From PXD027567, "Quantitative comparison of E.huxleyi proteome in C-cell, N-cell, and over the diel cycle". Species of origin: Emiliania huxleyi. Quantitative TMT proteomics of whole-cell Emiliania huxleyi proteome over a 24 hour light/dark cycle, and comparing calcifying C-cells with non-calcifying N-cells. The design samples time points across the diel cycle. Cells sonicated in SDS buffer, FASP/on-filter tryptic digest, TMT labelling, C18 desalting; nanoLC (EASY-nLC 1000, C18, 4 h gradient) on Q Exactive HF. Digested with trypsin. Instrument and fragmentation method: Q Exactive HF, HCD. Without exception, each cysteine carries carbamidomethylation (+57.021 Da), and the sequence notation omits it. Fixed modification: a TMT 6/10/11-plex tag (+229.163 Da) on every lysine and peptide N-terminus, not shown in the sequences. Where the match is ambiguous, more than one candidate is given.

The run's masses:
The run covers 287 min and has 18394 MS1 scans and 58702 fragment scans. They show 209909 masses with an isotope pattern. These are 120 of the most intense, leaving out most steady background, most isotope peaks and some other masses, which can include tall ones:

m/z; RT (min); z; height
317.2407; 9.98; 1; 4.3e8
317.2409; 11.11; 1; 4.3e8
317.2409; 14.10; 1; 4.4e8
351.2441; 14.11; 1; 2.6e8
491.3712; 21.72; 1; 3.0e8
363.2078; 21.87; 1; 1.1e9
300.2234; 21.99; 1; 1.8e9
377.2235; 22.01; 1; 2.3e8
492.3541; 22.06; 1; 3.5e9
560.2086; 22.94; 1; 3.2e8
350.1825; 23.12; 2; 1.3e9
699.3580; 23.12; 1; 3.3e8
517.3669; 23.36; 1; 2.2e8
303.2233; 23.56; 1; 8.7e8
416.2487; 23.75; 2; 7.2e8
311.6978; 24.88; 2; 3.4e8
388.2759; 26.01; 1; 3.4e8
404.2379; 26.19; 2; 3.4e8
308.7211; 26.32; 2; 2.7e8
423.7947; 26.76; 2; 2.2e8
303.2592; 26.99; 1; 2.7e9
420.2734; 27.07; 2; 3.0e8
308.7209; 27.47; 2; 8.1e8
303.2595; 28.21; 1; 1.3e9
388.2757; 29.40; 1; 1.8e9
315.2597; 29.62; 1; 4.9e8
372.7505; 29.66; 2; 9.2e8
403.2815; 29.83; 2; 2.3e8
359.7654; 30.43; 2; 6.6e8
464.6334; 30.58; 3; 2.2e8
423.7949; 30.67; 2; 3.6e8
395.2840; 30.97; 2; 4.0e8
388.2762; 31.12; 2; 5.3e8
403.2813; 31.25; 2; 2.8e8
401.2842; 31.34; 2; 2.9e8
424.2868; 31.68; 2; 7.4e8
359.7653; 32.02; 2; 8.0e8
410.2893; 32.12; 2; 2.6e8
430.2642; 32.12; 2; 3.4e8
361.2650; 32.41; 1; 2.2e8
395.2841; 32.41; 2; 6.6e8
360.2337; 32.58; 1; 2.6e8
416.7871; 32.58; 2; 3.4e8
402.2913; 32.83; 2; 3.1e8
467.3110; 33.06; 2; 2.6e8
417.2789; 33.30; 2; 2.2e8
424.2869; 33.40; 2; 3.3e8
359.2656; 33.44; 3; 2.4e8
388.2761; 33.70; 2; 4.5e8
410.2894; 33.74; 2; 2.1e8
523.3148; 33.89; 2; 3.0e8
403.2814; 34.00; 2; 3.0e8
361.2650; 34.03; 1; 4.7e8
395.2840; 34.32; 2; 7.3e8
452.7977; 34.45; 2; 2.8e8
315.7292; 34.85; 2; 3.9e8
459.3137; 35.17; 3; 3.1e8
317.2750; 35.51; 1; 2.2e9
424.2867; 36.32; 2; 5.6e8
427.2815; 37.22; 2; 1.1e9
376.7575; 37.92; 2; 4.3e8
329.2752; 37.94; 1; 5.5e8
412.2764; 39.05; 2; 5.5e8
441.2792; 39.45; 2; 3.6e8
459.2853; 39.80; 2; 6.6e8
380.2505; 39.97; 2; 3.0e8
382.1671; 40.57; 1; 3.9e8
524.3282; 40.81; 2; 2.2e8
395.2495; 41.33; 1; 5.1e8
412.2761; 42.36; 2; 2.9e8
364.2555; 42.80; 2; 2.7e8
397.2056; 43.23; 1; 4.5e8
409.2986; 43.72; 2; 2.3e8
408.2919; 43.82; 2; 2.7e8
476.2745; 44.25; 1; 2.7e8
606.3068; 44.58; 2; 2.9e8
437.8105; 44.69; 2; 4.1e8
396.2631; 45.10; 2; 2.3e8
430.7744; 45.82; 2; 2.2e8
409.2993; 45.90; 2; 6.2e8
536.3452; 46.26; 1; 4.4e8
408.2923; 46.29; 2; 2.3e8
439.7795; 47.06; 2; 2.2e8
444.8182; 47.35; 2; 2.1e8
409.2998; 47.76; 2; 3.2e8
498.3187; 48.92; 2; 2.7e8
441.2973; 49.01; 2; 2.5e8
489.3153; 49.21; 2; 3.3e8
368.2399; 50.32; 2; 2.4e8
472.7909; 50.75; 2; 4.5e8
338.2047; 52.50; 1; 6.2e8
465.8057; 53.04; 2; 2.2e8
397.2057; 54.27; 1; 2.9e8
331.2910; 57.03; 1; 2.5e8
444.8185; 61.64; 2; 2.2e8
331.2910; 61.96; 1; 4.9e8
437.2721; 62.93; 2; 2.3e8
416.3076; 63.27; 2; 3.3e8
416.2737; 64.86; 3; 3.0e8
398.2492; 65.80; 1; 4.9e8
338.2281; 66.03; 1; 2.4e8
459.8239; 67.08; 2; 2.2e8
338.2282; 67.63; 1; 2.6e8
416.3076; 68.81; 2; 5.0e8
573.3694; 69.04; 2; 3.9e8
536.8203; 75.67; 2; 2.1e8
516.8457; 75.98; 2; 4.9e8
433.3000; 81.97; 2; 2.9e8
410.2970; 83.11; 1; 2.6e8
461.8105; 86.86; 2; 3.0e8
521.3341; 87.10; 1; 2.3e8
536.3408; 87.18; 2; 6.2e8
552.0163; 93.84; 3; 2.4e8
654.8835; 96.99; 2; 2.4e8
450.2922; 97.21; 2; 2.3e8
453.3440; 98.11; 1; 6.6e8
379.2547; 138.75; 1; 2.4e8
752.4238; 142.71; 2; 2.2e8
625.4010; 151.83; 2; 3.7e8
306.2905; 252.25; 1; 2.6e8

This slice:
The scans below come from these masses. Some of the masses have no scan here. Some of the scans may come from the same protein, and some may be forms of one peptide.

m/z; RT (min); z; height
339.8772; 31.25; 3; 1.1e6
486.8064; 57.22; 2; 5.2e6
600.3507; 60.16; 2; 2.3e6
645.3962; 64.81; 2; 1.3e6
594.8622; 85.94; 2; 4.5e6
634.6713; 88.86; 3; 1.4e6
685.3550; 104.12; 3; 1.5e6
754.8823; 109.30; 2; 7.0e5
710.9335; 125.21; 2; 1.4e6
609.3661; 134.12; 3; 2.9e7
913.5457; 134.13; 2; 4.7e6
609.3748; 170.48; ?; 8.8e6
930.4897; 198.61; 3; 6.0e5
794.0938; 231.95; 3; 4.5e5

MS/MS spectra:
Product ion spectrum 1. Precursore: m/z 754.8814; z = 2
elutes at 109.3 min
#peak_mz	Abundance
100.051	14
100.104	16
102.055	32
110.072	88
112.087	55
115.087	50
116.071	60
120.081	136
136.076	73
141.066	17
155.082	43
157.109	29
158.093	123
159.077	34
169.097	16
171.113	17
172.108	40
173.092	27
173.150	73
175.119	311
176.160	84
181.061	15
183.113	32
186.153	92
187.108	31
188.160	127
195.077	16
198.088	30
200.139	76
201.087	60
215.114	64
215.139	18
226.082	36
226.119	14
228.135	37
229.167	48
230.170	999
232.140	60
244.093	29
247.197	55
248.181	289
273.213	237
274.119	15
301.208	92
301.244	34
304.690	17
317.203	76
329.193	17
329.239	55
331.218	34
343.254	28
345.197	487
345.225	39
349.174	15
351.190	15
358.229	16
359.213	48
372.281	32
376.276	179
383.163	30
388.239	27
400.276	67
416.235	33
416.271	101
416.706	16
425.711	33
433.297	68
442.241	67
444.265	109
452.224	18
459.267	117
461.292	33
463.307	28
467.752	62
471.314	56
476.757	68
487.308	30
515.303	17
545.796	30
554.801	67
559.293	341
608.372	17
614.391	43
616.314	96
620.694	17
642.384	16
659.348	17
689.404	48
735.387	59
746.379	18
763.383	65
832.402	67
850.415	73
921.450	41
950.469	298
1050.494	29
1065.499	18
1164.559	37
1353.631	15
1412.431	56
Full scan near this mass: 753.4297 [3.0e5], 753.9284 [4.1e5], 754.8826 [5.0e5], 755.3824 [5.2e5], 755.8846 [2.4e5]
Leading candidate: DVDGFSAENIGR
Certainty: 99%
Also possible: n/a
Marked peaks: 230.170 intact tag; 345.197 b1; 559.293 b3; 175.119 y1; 950.469 y9; 120.081 imm. F; 158.093 y1-17; 459.267 y4; 444.265 b2; 416.271 a2; 616.314 b4; 317.203 a1; 850.415 b6; 442.241 y4-17; 832.402 b6-18; 763.383 b5; 215.114 y2-17; 232.140 y2; 735.387 a5; 112.087 imm. R-17; 921.450 b7; 345.225 y3; 102.055 imm. E; 157.109 y1-18; 1050.494 b8; 1065.499 y10; 746.379 y7; 659.348 y6

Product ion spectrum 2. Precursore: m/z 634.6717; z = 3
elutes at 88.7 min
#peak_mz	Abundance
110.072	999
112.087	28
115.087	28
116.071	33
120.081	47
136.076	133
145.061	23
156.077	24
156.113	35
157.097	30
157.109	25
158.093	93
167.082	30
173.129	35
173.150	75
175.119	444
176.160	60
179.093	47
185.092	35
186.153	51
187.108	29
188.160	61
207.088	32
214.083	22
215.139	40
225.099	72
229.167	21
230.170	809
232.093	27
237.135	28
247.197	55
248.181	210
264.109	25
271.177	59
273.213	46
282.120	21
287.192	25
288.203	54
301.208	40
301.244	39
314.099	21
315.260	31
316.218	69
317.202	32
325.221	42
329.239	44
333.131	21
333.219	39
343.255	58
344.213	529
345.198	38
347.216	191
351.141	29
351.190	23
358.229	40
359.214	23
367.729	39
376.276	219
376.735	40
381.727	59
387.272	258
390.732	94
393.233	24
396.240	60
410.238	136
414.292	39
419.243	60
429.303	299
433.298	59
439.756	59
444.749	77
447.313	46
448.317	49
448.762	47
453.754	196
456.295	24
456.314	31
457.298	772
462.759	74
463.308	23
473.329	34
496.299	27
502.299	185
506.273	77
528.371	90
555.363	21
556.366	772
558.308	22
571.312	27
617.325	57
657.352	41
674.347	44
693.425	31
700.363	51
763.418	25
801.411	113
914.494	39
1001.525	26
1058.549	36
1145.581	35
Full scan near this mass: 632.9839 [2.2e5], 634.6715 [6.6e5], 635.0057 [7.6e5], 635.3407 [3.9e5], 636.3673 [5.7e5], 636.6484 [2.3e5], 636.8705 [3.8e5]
Leading candidate: NIVHSGSITM[Oxidation]DDVIR
Certainty: 99%
Also possible: n/a
Marked peaks: 110.072 imm. H; 230.170 intact tag; 457.298 b2; 556.366 b3; 344.213 b1; 175.119 y1; 429.303 a2; 387.272 y3; 453.754 b7-18^2+; 347.216 b4^2+; 502.299 y4; 410.238 b6-18^2+; 801.411 y7-64; 390.732 b5^2+; 158.093 y1-17; 528.371 a3; 462.759 b7^2+; 225.099 internal HS; 316.218 a1; 419.243 b6^2+; 381.727 b5-18^2+; 271.177 y2-17; 617.325 y5; 288.203 y2; 700.363 y6-64; 215.139 internal IT; 914.494 y8-64; 1058.549 y10-64; 1145.581 y11-64; 207.088 internal HS-18; 693.425 b4; 237.135 internal VH; 112.087 imm. R-17; 232.093 internal SGS; 1001.525 y9-64; 264.109 internal HSG-18; 157.109 y1-18; 145.061 internal SG; 214.083 internal SGS-18; 282.120 internal HSG

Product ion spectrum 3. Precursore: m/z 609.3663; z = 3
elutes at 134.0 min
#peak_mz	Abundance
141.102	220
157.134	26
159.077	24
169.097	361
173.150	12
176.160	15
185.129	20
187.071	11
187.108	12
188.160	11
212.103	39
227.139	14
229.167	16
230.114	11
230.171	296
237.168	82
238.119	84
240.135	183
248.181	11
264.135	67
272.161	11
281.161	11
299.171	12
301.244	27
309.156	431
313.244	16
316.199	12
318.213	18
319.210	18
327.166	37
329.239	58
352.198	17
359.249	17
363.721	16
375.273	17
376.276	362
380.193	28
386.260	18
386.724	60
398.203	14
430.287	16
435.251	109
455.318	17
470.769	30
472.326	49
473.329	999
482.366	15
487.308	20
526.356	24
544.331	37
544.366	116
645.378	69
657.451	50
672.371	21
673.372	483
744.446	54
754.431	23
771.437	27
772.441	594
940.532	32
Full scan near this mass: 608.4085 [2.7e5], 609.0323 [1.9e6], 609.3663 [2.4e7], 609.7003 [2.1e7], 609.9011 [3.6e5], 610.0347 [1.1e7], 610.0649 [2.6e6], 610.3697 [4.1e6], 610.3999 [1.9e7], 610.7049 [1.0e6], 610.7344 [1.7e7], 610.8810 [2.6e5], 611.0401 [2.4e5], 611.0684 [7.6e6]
Leading candidate: VTGGEVPAASALAPK
Certainty: 99%
Also possible: n/a
Marked peaks: 473.329 y2; 772.441 b6; 673.372 b5; 376.276 y1; 169.097 internal PA; 230.171 intact tag; 141.102 internal PA-28; 240.135 internal PAA; 544.366 y3; 237.168 y2^2+; 645.378 a5; 329.239 b1; 744.446 a6; 657.451 y4; 212.103 internal AAS-18; 327.166 internal PAAS; 544.331 b4; 940.532 b8; 301.244 a1; 157.134 internal AL-28; 526.356 y3-18; 159.077 internal TG; 754.431 b6-18; 487.308 b3; 185.129 internal AL; 359.249 y1-17; 455.318 y2-18; 430.287 b2; 398.203 internal PAASA; 272.161 internal SAL; 230.114 internal AAS; 187.071 internal GE

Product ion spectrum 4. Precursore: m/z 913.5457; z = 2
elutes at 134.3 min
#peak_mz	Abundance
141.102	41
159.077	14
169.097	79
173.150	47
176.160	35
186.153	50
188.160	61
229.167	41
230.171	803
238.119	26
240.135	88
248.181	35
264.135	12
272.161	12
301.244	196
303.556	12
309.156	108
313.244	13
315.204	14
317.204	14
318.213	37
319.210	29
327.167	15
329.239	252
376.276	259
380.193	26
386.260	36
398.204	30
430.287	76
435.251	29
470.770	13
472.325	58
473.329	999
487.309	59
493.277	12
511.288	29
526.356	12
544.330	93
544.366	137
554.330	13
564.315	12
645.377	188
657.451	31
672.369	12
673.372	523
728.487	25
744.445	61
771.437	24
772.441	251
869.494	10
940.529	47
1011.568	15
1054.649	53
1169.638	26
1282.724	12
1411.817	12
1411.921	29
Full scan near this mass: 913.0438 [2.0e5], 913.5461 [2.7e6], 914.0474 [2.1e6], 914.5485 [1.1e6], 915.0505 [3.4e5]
Same neutral mass as scan 3, at another charge and at about the same time. Recurring here: that scan's b4, b5, b6, b8, y1, y2, y3 and y4.
Leading candidate: VTGGEVPAASALAPK
Certainty: 99%
Also possible: n/a
Marked peaks: 473.329 y2; 230.171 intact tag; 673.372 b5; 376.276 y1; 329.239 b1; 772.441 b6; 301.244 a1; 645.377 a5; 544.366 y3; 544.330 b4; 240.135 internal PAA; 169.097 internal PA; 430.287 b2; 744.445 a6; 487.309 b3; 1054.649 y9; 940.529 b8; 141.102 internal PA-28; 657.451 y4; 398.204 internal PAASA; 511.288 internal PAASAL; 1169.638 b11; 728.487 y5; 327.167 internal PAAS; 1011.568 b9; 159.077 internal TG; 526.356 y3-18; 272.161 internal SAL; 1282.724 b12; 869.494 b7

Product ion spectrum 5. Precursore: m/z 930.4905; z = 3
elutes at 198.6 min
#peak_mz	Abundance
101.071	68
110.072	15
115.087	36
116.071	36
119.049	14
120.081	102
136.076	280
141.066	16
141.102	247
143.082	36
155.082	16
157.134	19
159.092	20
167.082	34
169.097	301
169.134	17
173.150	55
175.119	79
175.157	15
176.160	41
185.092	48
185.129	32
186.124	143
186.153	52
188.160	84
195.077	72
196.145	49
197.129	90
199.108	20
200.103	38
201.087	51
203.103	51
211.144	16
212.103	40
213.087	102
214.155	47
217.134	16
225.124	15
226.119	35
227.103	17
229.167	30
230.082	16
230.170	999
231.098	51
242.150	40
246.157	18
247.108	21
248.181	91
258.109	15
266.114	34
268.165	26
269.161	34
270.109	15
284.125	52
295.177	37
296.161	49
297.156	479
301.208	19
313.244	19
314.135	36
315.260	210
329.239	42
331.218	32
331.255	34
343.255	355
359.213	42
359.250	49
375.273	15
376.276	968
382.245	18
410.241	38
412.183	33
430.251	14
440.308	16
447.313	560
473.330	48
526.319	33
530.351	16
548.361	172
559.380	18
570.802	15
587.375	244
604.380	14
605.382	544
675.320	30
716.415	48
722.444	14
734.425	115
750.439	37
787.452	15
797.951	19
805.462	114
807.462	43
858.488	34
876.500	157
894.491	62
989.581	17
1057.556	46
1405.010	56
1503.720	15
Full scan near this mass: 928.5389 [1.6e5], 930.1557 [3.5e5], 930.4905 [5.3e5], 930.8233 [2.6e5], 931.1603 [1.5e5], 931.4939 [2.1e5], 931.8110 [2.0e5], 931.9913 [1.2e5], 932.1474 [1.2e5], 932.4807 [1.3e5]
Leading candidate: IPFYGSYTETDPAQIAAEGTAK with an M+1 precursor
Certainty: 99%
Also possible: n/a
Marked peaks: 230.170 intact tag; 376.276 y1; 447.313 y2; 605.382 y4; 297.156 internal PAQ; 343.255 b1; 169.097 internal PA; 136.076 imm. Y; 141.102 internal PA-28; 587.375 b3; 315.260 a1; 548.361 y3; 876.500 y7; 734.425 y5; 805.462 y6; 120.081 imm. F; 213.087 internal DP; 101.071 imm. Q; 894.491 b6; 284.125 internal DPA; 231.098 internal TE; 203.103 internal TE-28; 201.087 internal AE; 359.250 y1-17; 716.415 y5-18; 185.092 internal DP-28; 214.155 internal QI-28; 1057.556 b7; 807.462 b5; 242.150 internal QI; 200.103 internal AQ; 410.241 internal PAQI; 750.439 b4; 314.135 internal TDP; 115.087 internal AA-28; 143.082 internal AA; 858.488 y7-18; 412.183 internal DPAQ; 185.129 internal IA; 157.134 internal IA-28; 559.380 a3; 989.581 y8; 440.308 b2; 530.351 y3-18; 787.452 y6-18; 258.109 internal AEG; 1503.720 b11; 722.444 a4

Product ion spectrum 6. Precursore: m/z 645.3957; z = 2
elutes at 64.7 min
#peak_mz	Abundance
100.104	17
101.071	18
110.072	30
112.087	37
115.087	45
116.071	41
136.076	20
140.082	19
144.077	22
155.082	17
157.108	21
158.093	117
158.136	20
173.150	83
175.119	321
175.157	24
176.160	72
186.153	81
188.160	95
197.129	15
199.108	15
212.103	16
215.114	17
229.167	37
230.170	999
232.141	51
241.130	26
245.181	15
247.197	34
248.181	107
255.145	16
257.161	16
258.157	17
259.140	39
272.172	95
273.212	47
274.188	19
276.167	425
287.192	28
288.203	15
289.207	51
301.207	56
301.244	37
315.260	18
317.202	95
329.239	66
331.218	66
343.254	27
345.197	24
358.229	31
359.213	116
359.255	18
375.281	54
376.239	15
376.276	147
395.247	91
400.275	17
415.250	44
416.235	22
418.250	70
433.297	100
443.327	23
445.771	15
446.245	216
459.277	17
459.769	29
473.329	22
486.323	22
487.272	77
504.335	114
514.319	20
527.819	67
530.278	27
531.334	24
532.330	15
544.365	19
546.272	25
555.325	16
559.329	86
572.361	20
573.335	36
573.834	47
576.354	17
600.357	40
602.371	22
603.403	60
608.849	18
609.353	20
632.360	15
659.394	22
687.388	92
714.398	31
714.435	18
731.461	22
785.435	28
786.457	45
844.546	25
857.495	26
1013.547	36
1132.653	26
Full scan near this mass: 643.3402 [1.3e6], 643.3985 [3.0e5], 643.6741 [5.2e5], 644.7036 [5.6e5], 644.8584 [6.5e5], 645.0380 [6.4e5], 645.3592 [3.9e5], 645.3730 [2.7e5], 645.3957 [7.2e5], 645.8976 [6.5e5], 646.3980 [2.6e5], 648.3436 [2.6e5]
Leading candidate: SEIQVAGK
Certainty: 99%
Also possible: n/a
Marked peaks: 230.170 intact tag; 446.245 b2; 376.276 y1; 504.335 y3; 433.297 y2; 317.202 b1; 687.388 b4; 559.329 b3; 418.250 a2; 603.403 y4; 289.207 a1; 786.457 b5; 857.495 b6; 844.546 y6; 531.334 a3; 731.461 y5; 659.394 a4; 486.323 y3-18; 101.071 imm. Q; 714.435 y5-17

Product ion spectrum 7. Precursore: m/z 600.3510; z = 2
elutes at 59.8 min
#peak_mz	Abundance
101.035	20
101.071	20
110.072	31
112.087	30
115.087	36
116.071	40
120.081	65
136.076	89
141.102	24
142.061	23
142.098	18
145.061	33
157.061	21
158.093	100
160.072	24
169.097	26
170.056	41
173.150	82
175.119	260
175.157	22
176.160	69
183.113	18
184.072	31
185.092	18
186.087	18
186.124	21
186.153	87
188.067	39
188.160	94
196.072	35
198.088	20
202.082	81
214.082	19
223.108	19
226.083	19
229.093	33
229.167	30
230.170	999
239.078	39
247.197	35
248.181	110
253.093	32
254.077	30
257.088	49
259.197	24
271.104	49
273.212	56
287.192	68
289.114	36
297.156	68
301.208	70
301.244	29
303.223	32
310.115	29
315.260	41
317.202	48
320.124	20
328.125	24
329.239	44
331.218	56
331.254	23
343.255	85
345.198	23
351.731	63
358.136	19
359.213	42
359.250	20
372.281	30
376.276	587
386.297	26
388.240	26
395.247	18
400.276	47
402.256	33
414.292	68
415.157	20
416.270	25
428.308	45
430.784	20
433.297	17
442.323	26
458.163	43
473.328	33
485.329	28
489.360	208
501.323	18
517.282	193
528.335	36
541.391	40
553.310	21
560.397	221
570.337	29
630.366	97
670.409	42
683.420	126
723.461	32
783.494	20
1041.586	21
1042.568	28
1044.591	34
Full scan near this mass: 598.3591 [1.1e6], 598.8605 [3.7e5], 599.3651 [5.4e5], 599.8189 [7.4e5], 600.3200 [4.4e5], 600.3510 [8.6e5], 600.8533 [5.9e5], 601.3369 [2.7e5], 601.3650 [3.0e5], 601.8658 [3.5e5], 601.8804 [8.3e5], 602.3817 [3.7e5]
Leading candidate: TADLPAQVR
Certainty: 65%
Also possible: n/a
Marked peaks: 230.170 intact tag; 175.119 y1; 517.282 b3; 683.420 y6; 158.093 y1-17; 630.366 b4; 331.218 b1; 402.256 b2; 303.223 a1; 112.087 imm. R-17; 570.337 y5; 553.310 y5-17; 101.071 imm. Q

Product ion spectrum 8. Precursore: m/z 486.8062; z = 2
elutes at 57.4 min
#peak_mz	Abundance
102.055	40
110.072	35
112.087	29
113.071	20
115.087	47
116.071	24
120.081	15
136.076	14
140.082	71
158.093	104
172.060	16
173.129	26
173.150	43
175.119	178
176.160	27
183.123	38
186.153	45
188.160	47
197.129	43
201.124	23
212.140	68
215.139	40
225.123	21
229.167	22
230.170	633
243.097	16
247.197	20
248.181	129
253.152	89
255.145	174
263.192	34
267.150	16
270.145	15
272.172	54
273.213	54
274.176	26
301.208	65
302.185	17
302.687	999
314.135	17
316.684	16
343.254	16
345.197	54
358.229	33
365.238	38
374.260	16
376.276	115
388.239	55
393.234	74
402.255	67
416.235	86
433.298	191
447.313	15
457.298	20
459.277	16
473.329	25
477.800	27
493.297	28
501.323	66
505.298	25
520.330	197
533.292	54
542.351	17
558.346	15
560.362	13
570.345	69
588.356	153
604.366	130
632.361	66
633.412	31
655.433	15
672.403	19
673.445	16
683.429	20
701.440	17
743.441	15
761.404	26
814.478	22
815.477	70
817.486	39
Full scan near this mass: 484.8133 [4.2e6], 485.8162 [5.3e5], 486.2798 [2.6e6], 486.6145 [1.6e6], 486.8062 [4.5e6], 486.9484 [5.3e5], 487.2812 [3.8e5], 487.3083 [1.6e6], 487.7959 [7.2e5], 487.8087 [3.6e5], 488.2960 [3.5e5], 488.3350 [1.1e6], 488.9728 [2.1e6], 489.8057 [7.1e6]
Leading candidate: AVTSLPR
Certainty: 70%
Also possible: n/a
Marked peaks: 230.170 intact tag; 175.119 y1; 255.145 y2-17; 588.356 b4; 158.093 y1-17; 570.345 b4-18; 501.323 b3; 301.208 b1; 272.172 y2; 273.213 a1; 112.087 imm. R-17; 477.800 parent-18^2+; 473.329 a3; 683.429 b5-18; 672.403 y6; 701.440 b5; 673.445 a5; 560.362 a4

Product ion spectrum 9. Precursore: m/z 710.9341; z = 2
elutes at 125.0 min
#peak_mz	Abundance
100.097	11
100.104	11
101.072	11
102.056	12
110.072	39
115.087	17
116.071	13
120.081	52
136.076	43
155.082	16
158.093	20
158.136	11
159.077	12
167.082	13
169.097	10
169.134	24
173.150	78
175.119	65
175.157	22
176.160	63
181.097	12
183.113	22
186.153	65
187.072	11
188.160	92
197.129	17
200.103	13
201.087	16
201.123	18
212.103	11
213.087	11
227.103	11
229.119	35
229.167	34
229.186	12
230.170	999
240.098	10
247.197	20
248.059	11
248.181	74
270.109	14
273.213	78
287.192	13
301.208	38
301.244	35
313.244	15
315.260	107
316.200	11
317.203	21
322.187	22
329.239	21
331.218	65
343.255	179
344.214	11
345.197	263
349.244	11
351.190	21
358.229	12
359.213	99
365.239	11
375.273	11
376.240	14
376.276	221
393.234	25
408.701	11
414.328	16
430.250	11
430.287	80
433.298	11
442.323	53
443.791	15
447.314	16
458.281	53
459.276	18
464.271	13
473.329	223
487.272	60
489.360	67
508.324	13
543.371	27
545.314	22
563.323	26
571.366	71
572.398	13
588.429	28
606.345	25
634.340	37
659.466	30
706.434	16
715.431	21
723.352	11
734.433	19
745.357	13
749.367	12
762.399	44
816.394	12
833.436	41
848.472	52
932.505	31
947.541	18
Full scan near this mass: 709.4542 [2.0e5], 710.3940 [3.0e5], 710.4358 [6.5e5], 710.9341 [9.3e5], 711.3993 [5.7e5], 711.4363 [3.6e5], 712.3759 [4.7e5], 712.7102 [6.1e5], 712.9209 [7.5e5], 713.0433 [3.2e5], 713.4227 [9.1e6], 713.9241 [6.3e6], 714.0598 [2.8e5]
Leading candidate: EQFQAVLK
Certainty: 90%
Also possible: n/a
Marked peaks: 230.170 intact tag; 376.276 y1; 359.213 b1; 489.360 y2; 331.218 a1; 487.272 b2; 120.081 imm. F; 762.399 b4; 833.436 b5; 634.340 b3; 932.505 b6; 659.466 y4; 588.429 y3; 606.345 a3; 459.276 a2; 102.056 imm. E; 101.072 imm. Q

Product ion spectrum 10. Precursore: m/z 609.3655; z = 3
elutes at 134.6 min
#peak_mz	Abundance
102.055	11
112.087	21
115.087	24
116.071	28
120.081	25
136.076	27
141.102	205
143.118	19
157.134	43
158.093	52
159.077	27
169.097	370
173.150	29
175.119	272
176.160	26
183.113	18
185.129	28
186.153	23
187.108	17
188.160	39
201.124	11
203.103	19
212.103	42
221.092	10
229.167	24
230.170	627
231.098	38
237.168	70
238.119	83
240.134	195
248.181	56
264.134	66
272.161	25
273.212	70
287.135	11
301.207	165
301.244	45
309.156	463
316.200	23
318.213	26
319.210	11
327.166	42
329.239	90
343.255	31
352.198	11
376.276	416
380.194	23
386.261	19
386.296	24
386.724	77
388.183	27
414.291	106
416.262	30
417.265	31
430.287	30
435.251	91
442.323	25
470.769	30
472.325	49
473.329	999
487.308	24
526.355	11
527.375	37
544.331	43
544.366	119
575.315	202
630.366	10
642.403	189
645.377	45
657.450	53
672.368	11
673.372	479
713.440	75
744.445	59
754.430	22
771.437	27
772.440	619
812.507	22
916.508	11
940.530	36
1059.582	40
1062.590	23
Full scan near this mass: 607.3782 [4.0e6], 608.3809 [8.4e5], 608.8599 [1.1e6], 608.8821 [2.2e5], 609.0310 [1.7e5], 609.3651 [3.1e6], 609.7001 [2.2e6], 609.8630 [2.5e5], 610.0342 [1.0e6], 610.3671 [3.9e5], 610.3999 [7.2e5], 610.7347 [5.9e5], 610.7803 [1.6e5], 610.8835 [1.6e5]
Same neutral mass as scan 4, in a different charge state and at about the same time. The peaks in common include scan 4's b4, b5, b6, b8, y1, y2, y3 and y4.
Leading candidate: VTGGEVPAASALAPK
Certainty: 99%
Also possible: n/a
Marked peaks: 473.329 y2; 230.170 intact tag; 772.440 b6; 673.372 b5; 376.276 y1; 240.134 internal PAA; 544.366 y3; 329.239 b1; 237.168 y2^2+; 744.445 a6; 657.450 y4; 645.377 a5; 301.244 a1; 544.331 b4; 327.166 internal PAAS; 940.530 b8; 430.287 b2; 272.161 internal SAL; 487.308 b3; 754.430 b6-18; 526.355 y3-18; 102.055 imm. E

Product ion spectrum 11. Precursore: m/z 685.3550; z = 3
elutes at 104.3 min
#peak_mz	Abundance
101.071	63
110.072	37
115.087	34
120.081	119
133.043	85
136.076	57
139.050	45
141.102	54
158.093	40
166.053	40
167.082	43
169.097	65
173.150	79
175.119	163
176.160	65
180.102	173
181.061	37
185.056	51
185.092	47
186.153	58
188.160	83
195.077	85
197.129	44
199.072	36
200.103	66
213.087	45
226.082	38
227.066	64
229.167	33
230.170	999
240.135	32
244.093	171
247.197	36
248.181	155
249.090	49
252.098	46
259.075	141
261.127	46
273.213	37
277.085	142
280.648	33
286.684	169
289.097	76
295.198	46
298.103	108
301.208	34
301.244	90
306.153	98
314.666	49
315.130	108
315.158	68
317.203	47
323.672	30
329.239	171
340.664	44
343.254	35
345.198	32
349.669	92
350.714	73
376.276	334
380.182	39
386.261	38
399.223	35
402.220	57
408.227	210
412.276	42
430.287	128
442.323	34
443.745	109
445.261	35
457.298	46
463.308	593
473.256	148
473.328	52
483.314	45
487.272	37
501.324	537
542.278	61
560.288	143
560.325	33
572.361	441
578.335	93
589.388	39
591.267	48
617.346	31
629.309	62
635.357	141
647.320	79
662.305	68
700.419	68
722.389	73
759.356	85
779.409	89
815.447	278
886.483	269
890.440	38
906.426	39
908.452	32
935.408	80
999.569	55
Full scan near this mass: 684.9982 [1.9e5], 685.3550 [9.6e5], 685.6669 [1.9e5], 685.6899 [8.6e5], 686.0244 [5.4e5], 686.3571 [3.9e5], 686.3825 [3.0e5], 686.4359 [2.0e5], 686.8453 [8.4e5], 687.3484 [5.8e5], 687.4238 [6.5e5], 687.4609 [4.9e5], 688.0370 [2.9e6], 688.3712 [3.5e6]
Leading candidate: VTAAQDALM[Oxidation]EGSGDSK
Certainty: 99%
Also possible: n/a
Marked peaks: 230.170 intact tag; 463.308 y2; 501.324 b3; 572.361 b4; 376.276 y1; 815.447 b6; 886.483 b7; 329.239 b1; 635.357 y4; 430.287 b2; 315.130 internal AQD; 578.335 y3; 301.244 a1; 779.409 y6; 722.389 y5; 700.419 b5; 101.071 imm. Q; 999.569 b8; 473.328 a3; 483.314 b3-18; 412.276 b2-18; 890.440 y7-18; 560.325 y3-18; 908.452 y7; 617.346 y4-18

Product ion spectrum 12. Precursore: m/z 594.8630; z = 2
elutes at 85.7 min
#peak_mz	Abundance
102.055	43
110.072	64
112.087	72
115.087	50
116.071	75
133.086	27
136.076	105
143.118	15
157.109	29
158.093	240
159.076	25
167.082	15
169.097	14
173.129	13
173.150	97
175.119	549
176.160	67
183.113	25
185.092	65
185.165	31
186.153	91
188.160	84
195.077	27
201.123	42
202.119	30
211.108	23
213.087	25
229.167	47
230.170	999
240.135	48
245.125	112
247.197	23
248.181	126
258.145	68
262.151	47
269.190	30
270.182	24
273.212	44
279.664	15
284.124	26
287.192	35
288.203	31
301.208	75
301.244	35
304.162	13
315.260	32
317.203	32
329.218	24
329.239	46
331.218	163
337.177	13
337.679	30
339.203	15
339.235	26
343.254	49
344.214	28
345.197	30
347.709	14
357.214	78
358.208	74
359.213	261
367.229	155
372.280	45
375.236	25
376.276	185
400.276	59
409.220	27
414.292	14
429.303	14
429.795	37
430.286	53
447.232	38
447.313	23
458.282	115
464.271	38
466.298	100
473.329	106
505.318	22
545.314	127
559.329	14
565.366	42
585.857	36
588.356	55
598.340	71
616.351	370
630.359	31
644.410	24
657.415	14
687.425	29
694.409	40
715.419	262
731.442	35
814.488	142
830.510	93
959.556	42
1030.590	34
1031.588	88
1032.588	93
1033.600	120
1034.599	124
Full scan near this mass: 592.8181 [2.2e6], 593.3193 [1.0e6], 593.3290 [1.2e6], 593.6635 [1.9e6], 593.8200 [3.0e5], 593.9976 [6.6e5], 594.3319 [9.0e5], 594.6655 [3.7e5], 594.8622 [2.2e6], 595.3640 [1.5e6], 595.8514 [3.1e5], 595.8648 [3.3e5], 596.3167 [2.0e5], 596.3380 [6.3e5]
Leading candidate: EVSAVVLSR
Certainty: 99%
Also possible: n/a
Marked peaks: 230.170 intact tag; 175.119 y1; 616.351 b4; 715.419 b5; 359.213 b1; 158.093 y1-17; 331.218 a1; 814.488 b6; 545.314 b3; 458.282 b2; 245.125 y2-17; 830.510 y8; 357.214 internal VSAV; 358.208 y3-17; 112.087 imm. R-17; 598.340 b4-18; 258.145 internal VSA; 588.356 a4; 430.286 a2; 240.135 internal VSA-18; 262.151 y2; 102.055 imm. E; 585.857 parent-18^2+; 731.442 y7; 287.192 y5^2+; 157.109 y1-18; 687.425 a5; 375.236 y3; 644.410 y6; 270.182 internal AVV

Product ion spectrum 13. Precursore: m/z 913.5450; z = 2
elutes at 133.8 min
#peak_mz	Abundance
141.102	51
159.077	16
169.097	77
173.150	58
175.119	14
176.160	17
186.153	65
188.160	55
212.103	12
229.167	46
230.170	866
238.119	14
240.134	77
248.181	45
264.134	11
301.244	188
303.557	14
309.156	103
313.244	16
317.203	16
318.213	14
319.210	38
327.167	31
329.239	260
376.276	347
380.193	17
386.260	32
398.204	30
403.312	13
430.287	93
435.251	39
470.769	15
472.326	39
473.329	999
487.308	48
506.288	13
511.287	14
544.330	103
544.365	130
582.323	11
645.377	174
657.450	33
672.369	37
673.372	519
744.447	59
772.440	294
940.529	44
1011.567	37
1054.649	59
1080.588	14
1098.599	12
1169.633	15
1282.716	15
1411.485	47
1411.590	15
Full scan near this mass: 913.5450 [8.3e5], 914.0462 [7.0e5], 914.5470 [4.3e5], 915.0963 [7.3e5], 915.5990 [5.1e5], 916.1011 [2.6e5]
Same neutral mass as scan 10, in a different charge state. Recurring here: that scan's b4, b5, b6, b8, y1, y2, y3 and y4.
Leading candidate: VTGGEVPAASALAPK
Certainty: 99%
Also possible: n/a
Marked peaks: 473.329 y2; 230.170 intact tag; 673.372 b5; 376.276 y1; 772.440 b6; 329.239 b1; 301.244 a1; 645.377 a5; 544.365 y3; 544.330 b4; 430.287 b2; 169.097 internal PA; 240.134 internal PAA; 1054.649 y9; 744.447 a6; 141.102 internal PA-28; 487.308 b3; 940.529 b8; 1011.567 b9; 657.450 y4; 327.167 internal PAAS; 398.204 internal PAASA; 159.077 internal TG; 1169.633 b11; 1282.716 b12; 1080.588 b10-18; 511.287 internal PAASAL; 1098.599 b10

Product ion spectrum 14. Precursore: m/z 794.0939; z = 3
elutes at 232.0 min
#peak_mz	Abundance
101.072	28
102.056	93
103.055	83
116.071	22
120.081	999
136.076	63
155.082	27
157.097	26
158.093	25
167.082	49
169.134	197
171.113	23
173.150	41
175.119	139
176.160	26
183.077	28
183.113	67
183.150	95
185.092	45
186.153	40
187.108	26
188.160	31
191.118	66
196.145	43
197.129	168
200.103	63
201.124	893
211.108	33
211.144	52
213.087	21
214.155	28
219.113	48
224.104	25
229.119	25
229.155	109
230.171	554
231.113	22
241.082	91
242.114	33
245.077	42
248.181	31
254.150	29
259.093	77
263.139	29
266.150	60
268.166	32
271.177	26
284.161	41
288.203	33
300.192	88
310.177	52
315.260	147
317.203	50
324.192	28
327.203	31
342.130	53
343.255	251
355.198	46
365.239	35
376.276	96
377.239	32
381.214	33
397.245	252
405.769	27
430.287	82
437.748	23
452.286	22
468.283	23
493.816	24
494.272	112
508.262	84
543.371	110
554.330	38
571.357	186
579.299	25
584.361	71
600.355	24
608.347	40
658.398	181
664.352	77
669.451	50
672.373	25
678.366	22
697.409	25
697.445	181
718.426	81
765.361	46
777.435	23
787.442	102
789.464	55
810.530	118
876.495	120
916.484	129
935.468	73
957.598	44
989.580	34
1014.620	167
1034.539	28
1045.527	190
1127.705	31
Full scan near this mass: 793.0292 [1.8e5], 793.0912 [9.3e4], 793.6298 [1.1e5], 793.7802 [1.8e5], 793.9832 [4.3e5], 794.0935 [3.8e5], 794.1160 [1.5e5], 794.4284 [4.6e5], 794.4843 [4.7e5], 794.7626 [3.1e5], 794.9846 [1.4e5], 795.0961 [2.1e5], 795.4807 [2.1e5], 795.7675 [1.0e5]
Leading candidate: SLLDEEEFAQISAFPSVLR
Certainty: 99%
Also possible: n/a
Marked peaks: 120.081 imm. F; 230.171 intact tag; 397.245 internal PSVL; 1045.527 b7; 571.357 y5; 658.398 b4; 175.119 y1; 916.484 b6; 876.495 y8; 543.371 b3; 787.442 b5; 102.056 imm. E; 300.192 internal SVL; 430.287 b2; 718.426 y6; 266.150 internal PSV-18; 789.464 y7; 317.203 b1; 284.161 internal PSV; 554.330 y5-17; 989.580 y9; 288.203 y2; 101.072 imm. Q; 271.177 y2-17; 158.093 y1-17

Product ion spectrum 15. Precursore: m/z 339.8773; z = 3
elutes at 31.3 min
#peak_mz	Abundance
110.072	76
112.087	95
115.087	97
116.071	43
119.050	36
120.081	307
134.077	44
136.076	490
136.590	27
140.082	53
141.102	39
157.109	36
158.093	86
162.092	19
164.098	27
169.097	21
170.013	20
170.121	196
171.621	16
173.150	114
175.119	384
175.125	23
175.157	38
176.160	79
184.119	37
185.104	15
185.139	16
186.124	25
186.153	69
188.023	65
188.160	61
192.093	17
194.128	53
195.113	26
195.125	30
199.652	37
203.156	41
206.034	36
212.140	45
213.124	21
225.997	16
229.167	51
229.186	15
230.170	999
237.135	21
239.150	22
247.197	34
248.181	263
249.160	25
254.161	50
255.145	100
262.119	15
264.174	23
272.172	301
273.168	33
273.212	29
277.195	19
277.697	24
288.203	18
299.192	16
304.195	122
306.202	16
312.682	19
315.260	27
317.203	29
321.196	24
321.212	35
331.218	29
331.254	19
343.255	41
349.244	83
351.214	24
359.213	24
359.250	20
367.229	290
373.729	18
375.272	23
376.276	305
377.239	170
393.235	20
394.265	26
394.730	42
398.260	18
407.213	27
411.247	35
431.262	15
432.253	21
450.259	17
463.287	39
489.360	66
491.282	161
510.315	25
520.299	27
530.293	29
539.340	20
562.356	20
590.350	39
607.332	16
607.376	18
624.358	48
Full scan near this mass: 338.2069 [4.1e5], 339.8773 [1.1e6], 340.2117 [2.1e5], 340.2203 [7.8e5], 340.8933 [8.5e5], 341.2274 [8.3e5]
Leading candidate: unidentified

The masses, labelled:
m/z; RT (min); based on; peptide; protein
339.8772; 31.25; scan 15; unknown; -
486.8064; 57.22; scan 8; AVTSLPR (uncertain); Methenyltetrahydrofolate cyclohydrolase (A0A7S3T5J1), if the peptide is right
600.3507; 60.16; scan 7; TADLPAQVR (uncertain); Methenyltetrahydrofolate cyclohydrolase (A0A7S3T5J1), if the peptide is right
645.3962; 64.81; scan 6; SEIQVAGK; Methenyltetrahydrofolate cyclohydrolase (A0A7S3T5J1)
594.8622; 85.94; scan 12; EVSAVVLSR; AP1S
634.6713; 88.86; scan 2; NIVHSGSITM[Oxidation]DDVIR; 60S ribosomal protein L12 (A0A7S3T149)
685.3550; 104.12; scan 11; VTAAQDALM[Oxidation]EGSGDSK; AP1S
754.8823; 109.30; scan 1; DVDGFSAENIGR; Methenyltetrahydrofolate cyclohydrolase (A0A7S3T5J1)
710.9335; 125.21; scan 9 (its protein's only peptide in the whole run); EQFQAVLK; signal-recognition-particle GTPase (R1FMQ8) (rests on one peptide)
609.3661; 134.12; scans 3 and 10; VTGGEVPAASALAPK; 60S ribosomal protein L12 (A0A7S3T149)
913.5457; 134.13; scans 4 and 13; VTGGEVPAASALAPK; 60S ribosomal protein L12 (A0A7S3T149)
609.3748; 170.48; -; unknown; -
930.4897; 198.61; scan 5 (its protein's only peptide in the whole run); IPFYGSYTETDPAQIAAEGTAK with an M+1 precursor; signal-recognition-particle GTPase (R1FMQ8) (rests on one peptide)
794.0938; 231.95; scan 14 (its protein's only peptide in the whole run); SLLDEEEFAQISAFPSVLR; Uncharacterized protein (A0A7S3W594) (rests on one peptide)

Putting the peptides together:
- Scans 1 and 6: 2 peptides of Methenyltetrahydrofolate cyclohydrolase (EHUX00137_LOCUS32004, A0A7S3T5J1). These scans cover residues 204-215 and 241-248 of its 355 residues. Scans 7 and 8 may belong here too.
- Scans 2, 3, 4, 10 and 13: 2 peptides of 60S ribosomal protein L12 (EHUX00137_LOCUS29758, A0A7S3T149). These scans cover residues 17-31 and 97-111 of its 166 residues.
- Scans 5 and 9: 2 peptides of signal-recognition-particle GTPase (EMIHUDRAFT_455543, R1FMQ8). These scans cover residues 157-178 and 323-330 of its 445 residues.
- Scans 11 and 12: 2 peptides of AP complex subunit sigma (AP1S, A0A0M5K5F7). These scans cover residues 35-43 and 135-150 of its 158 residues.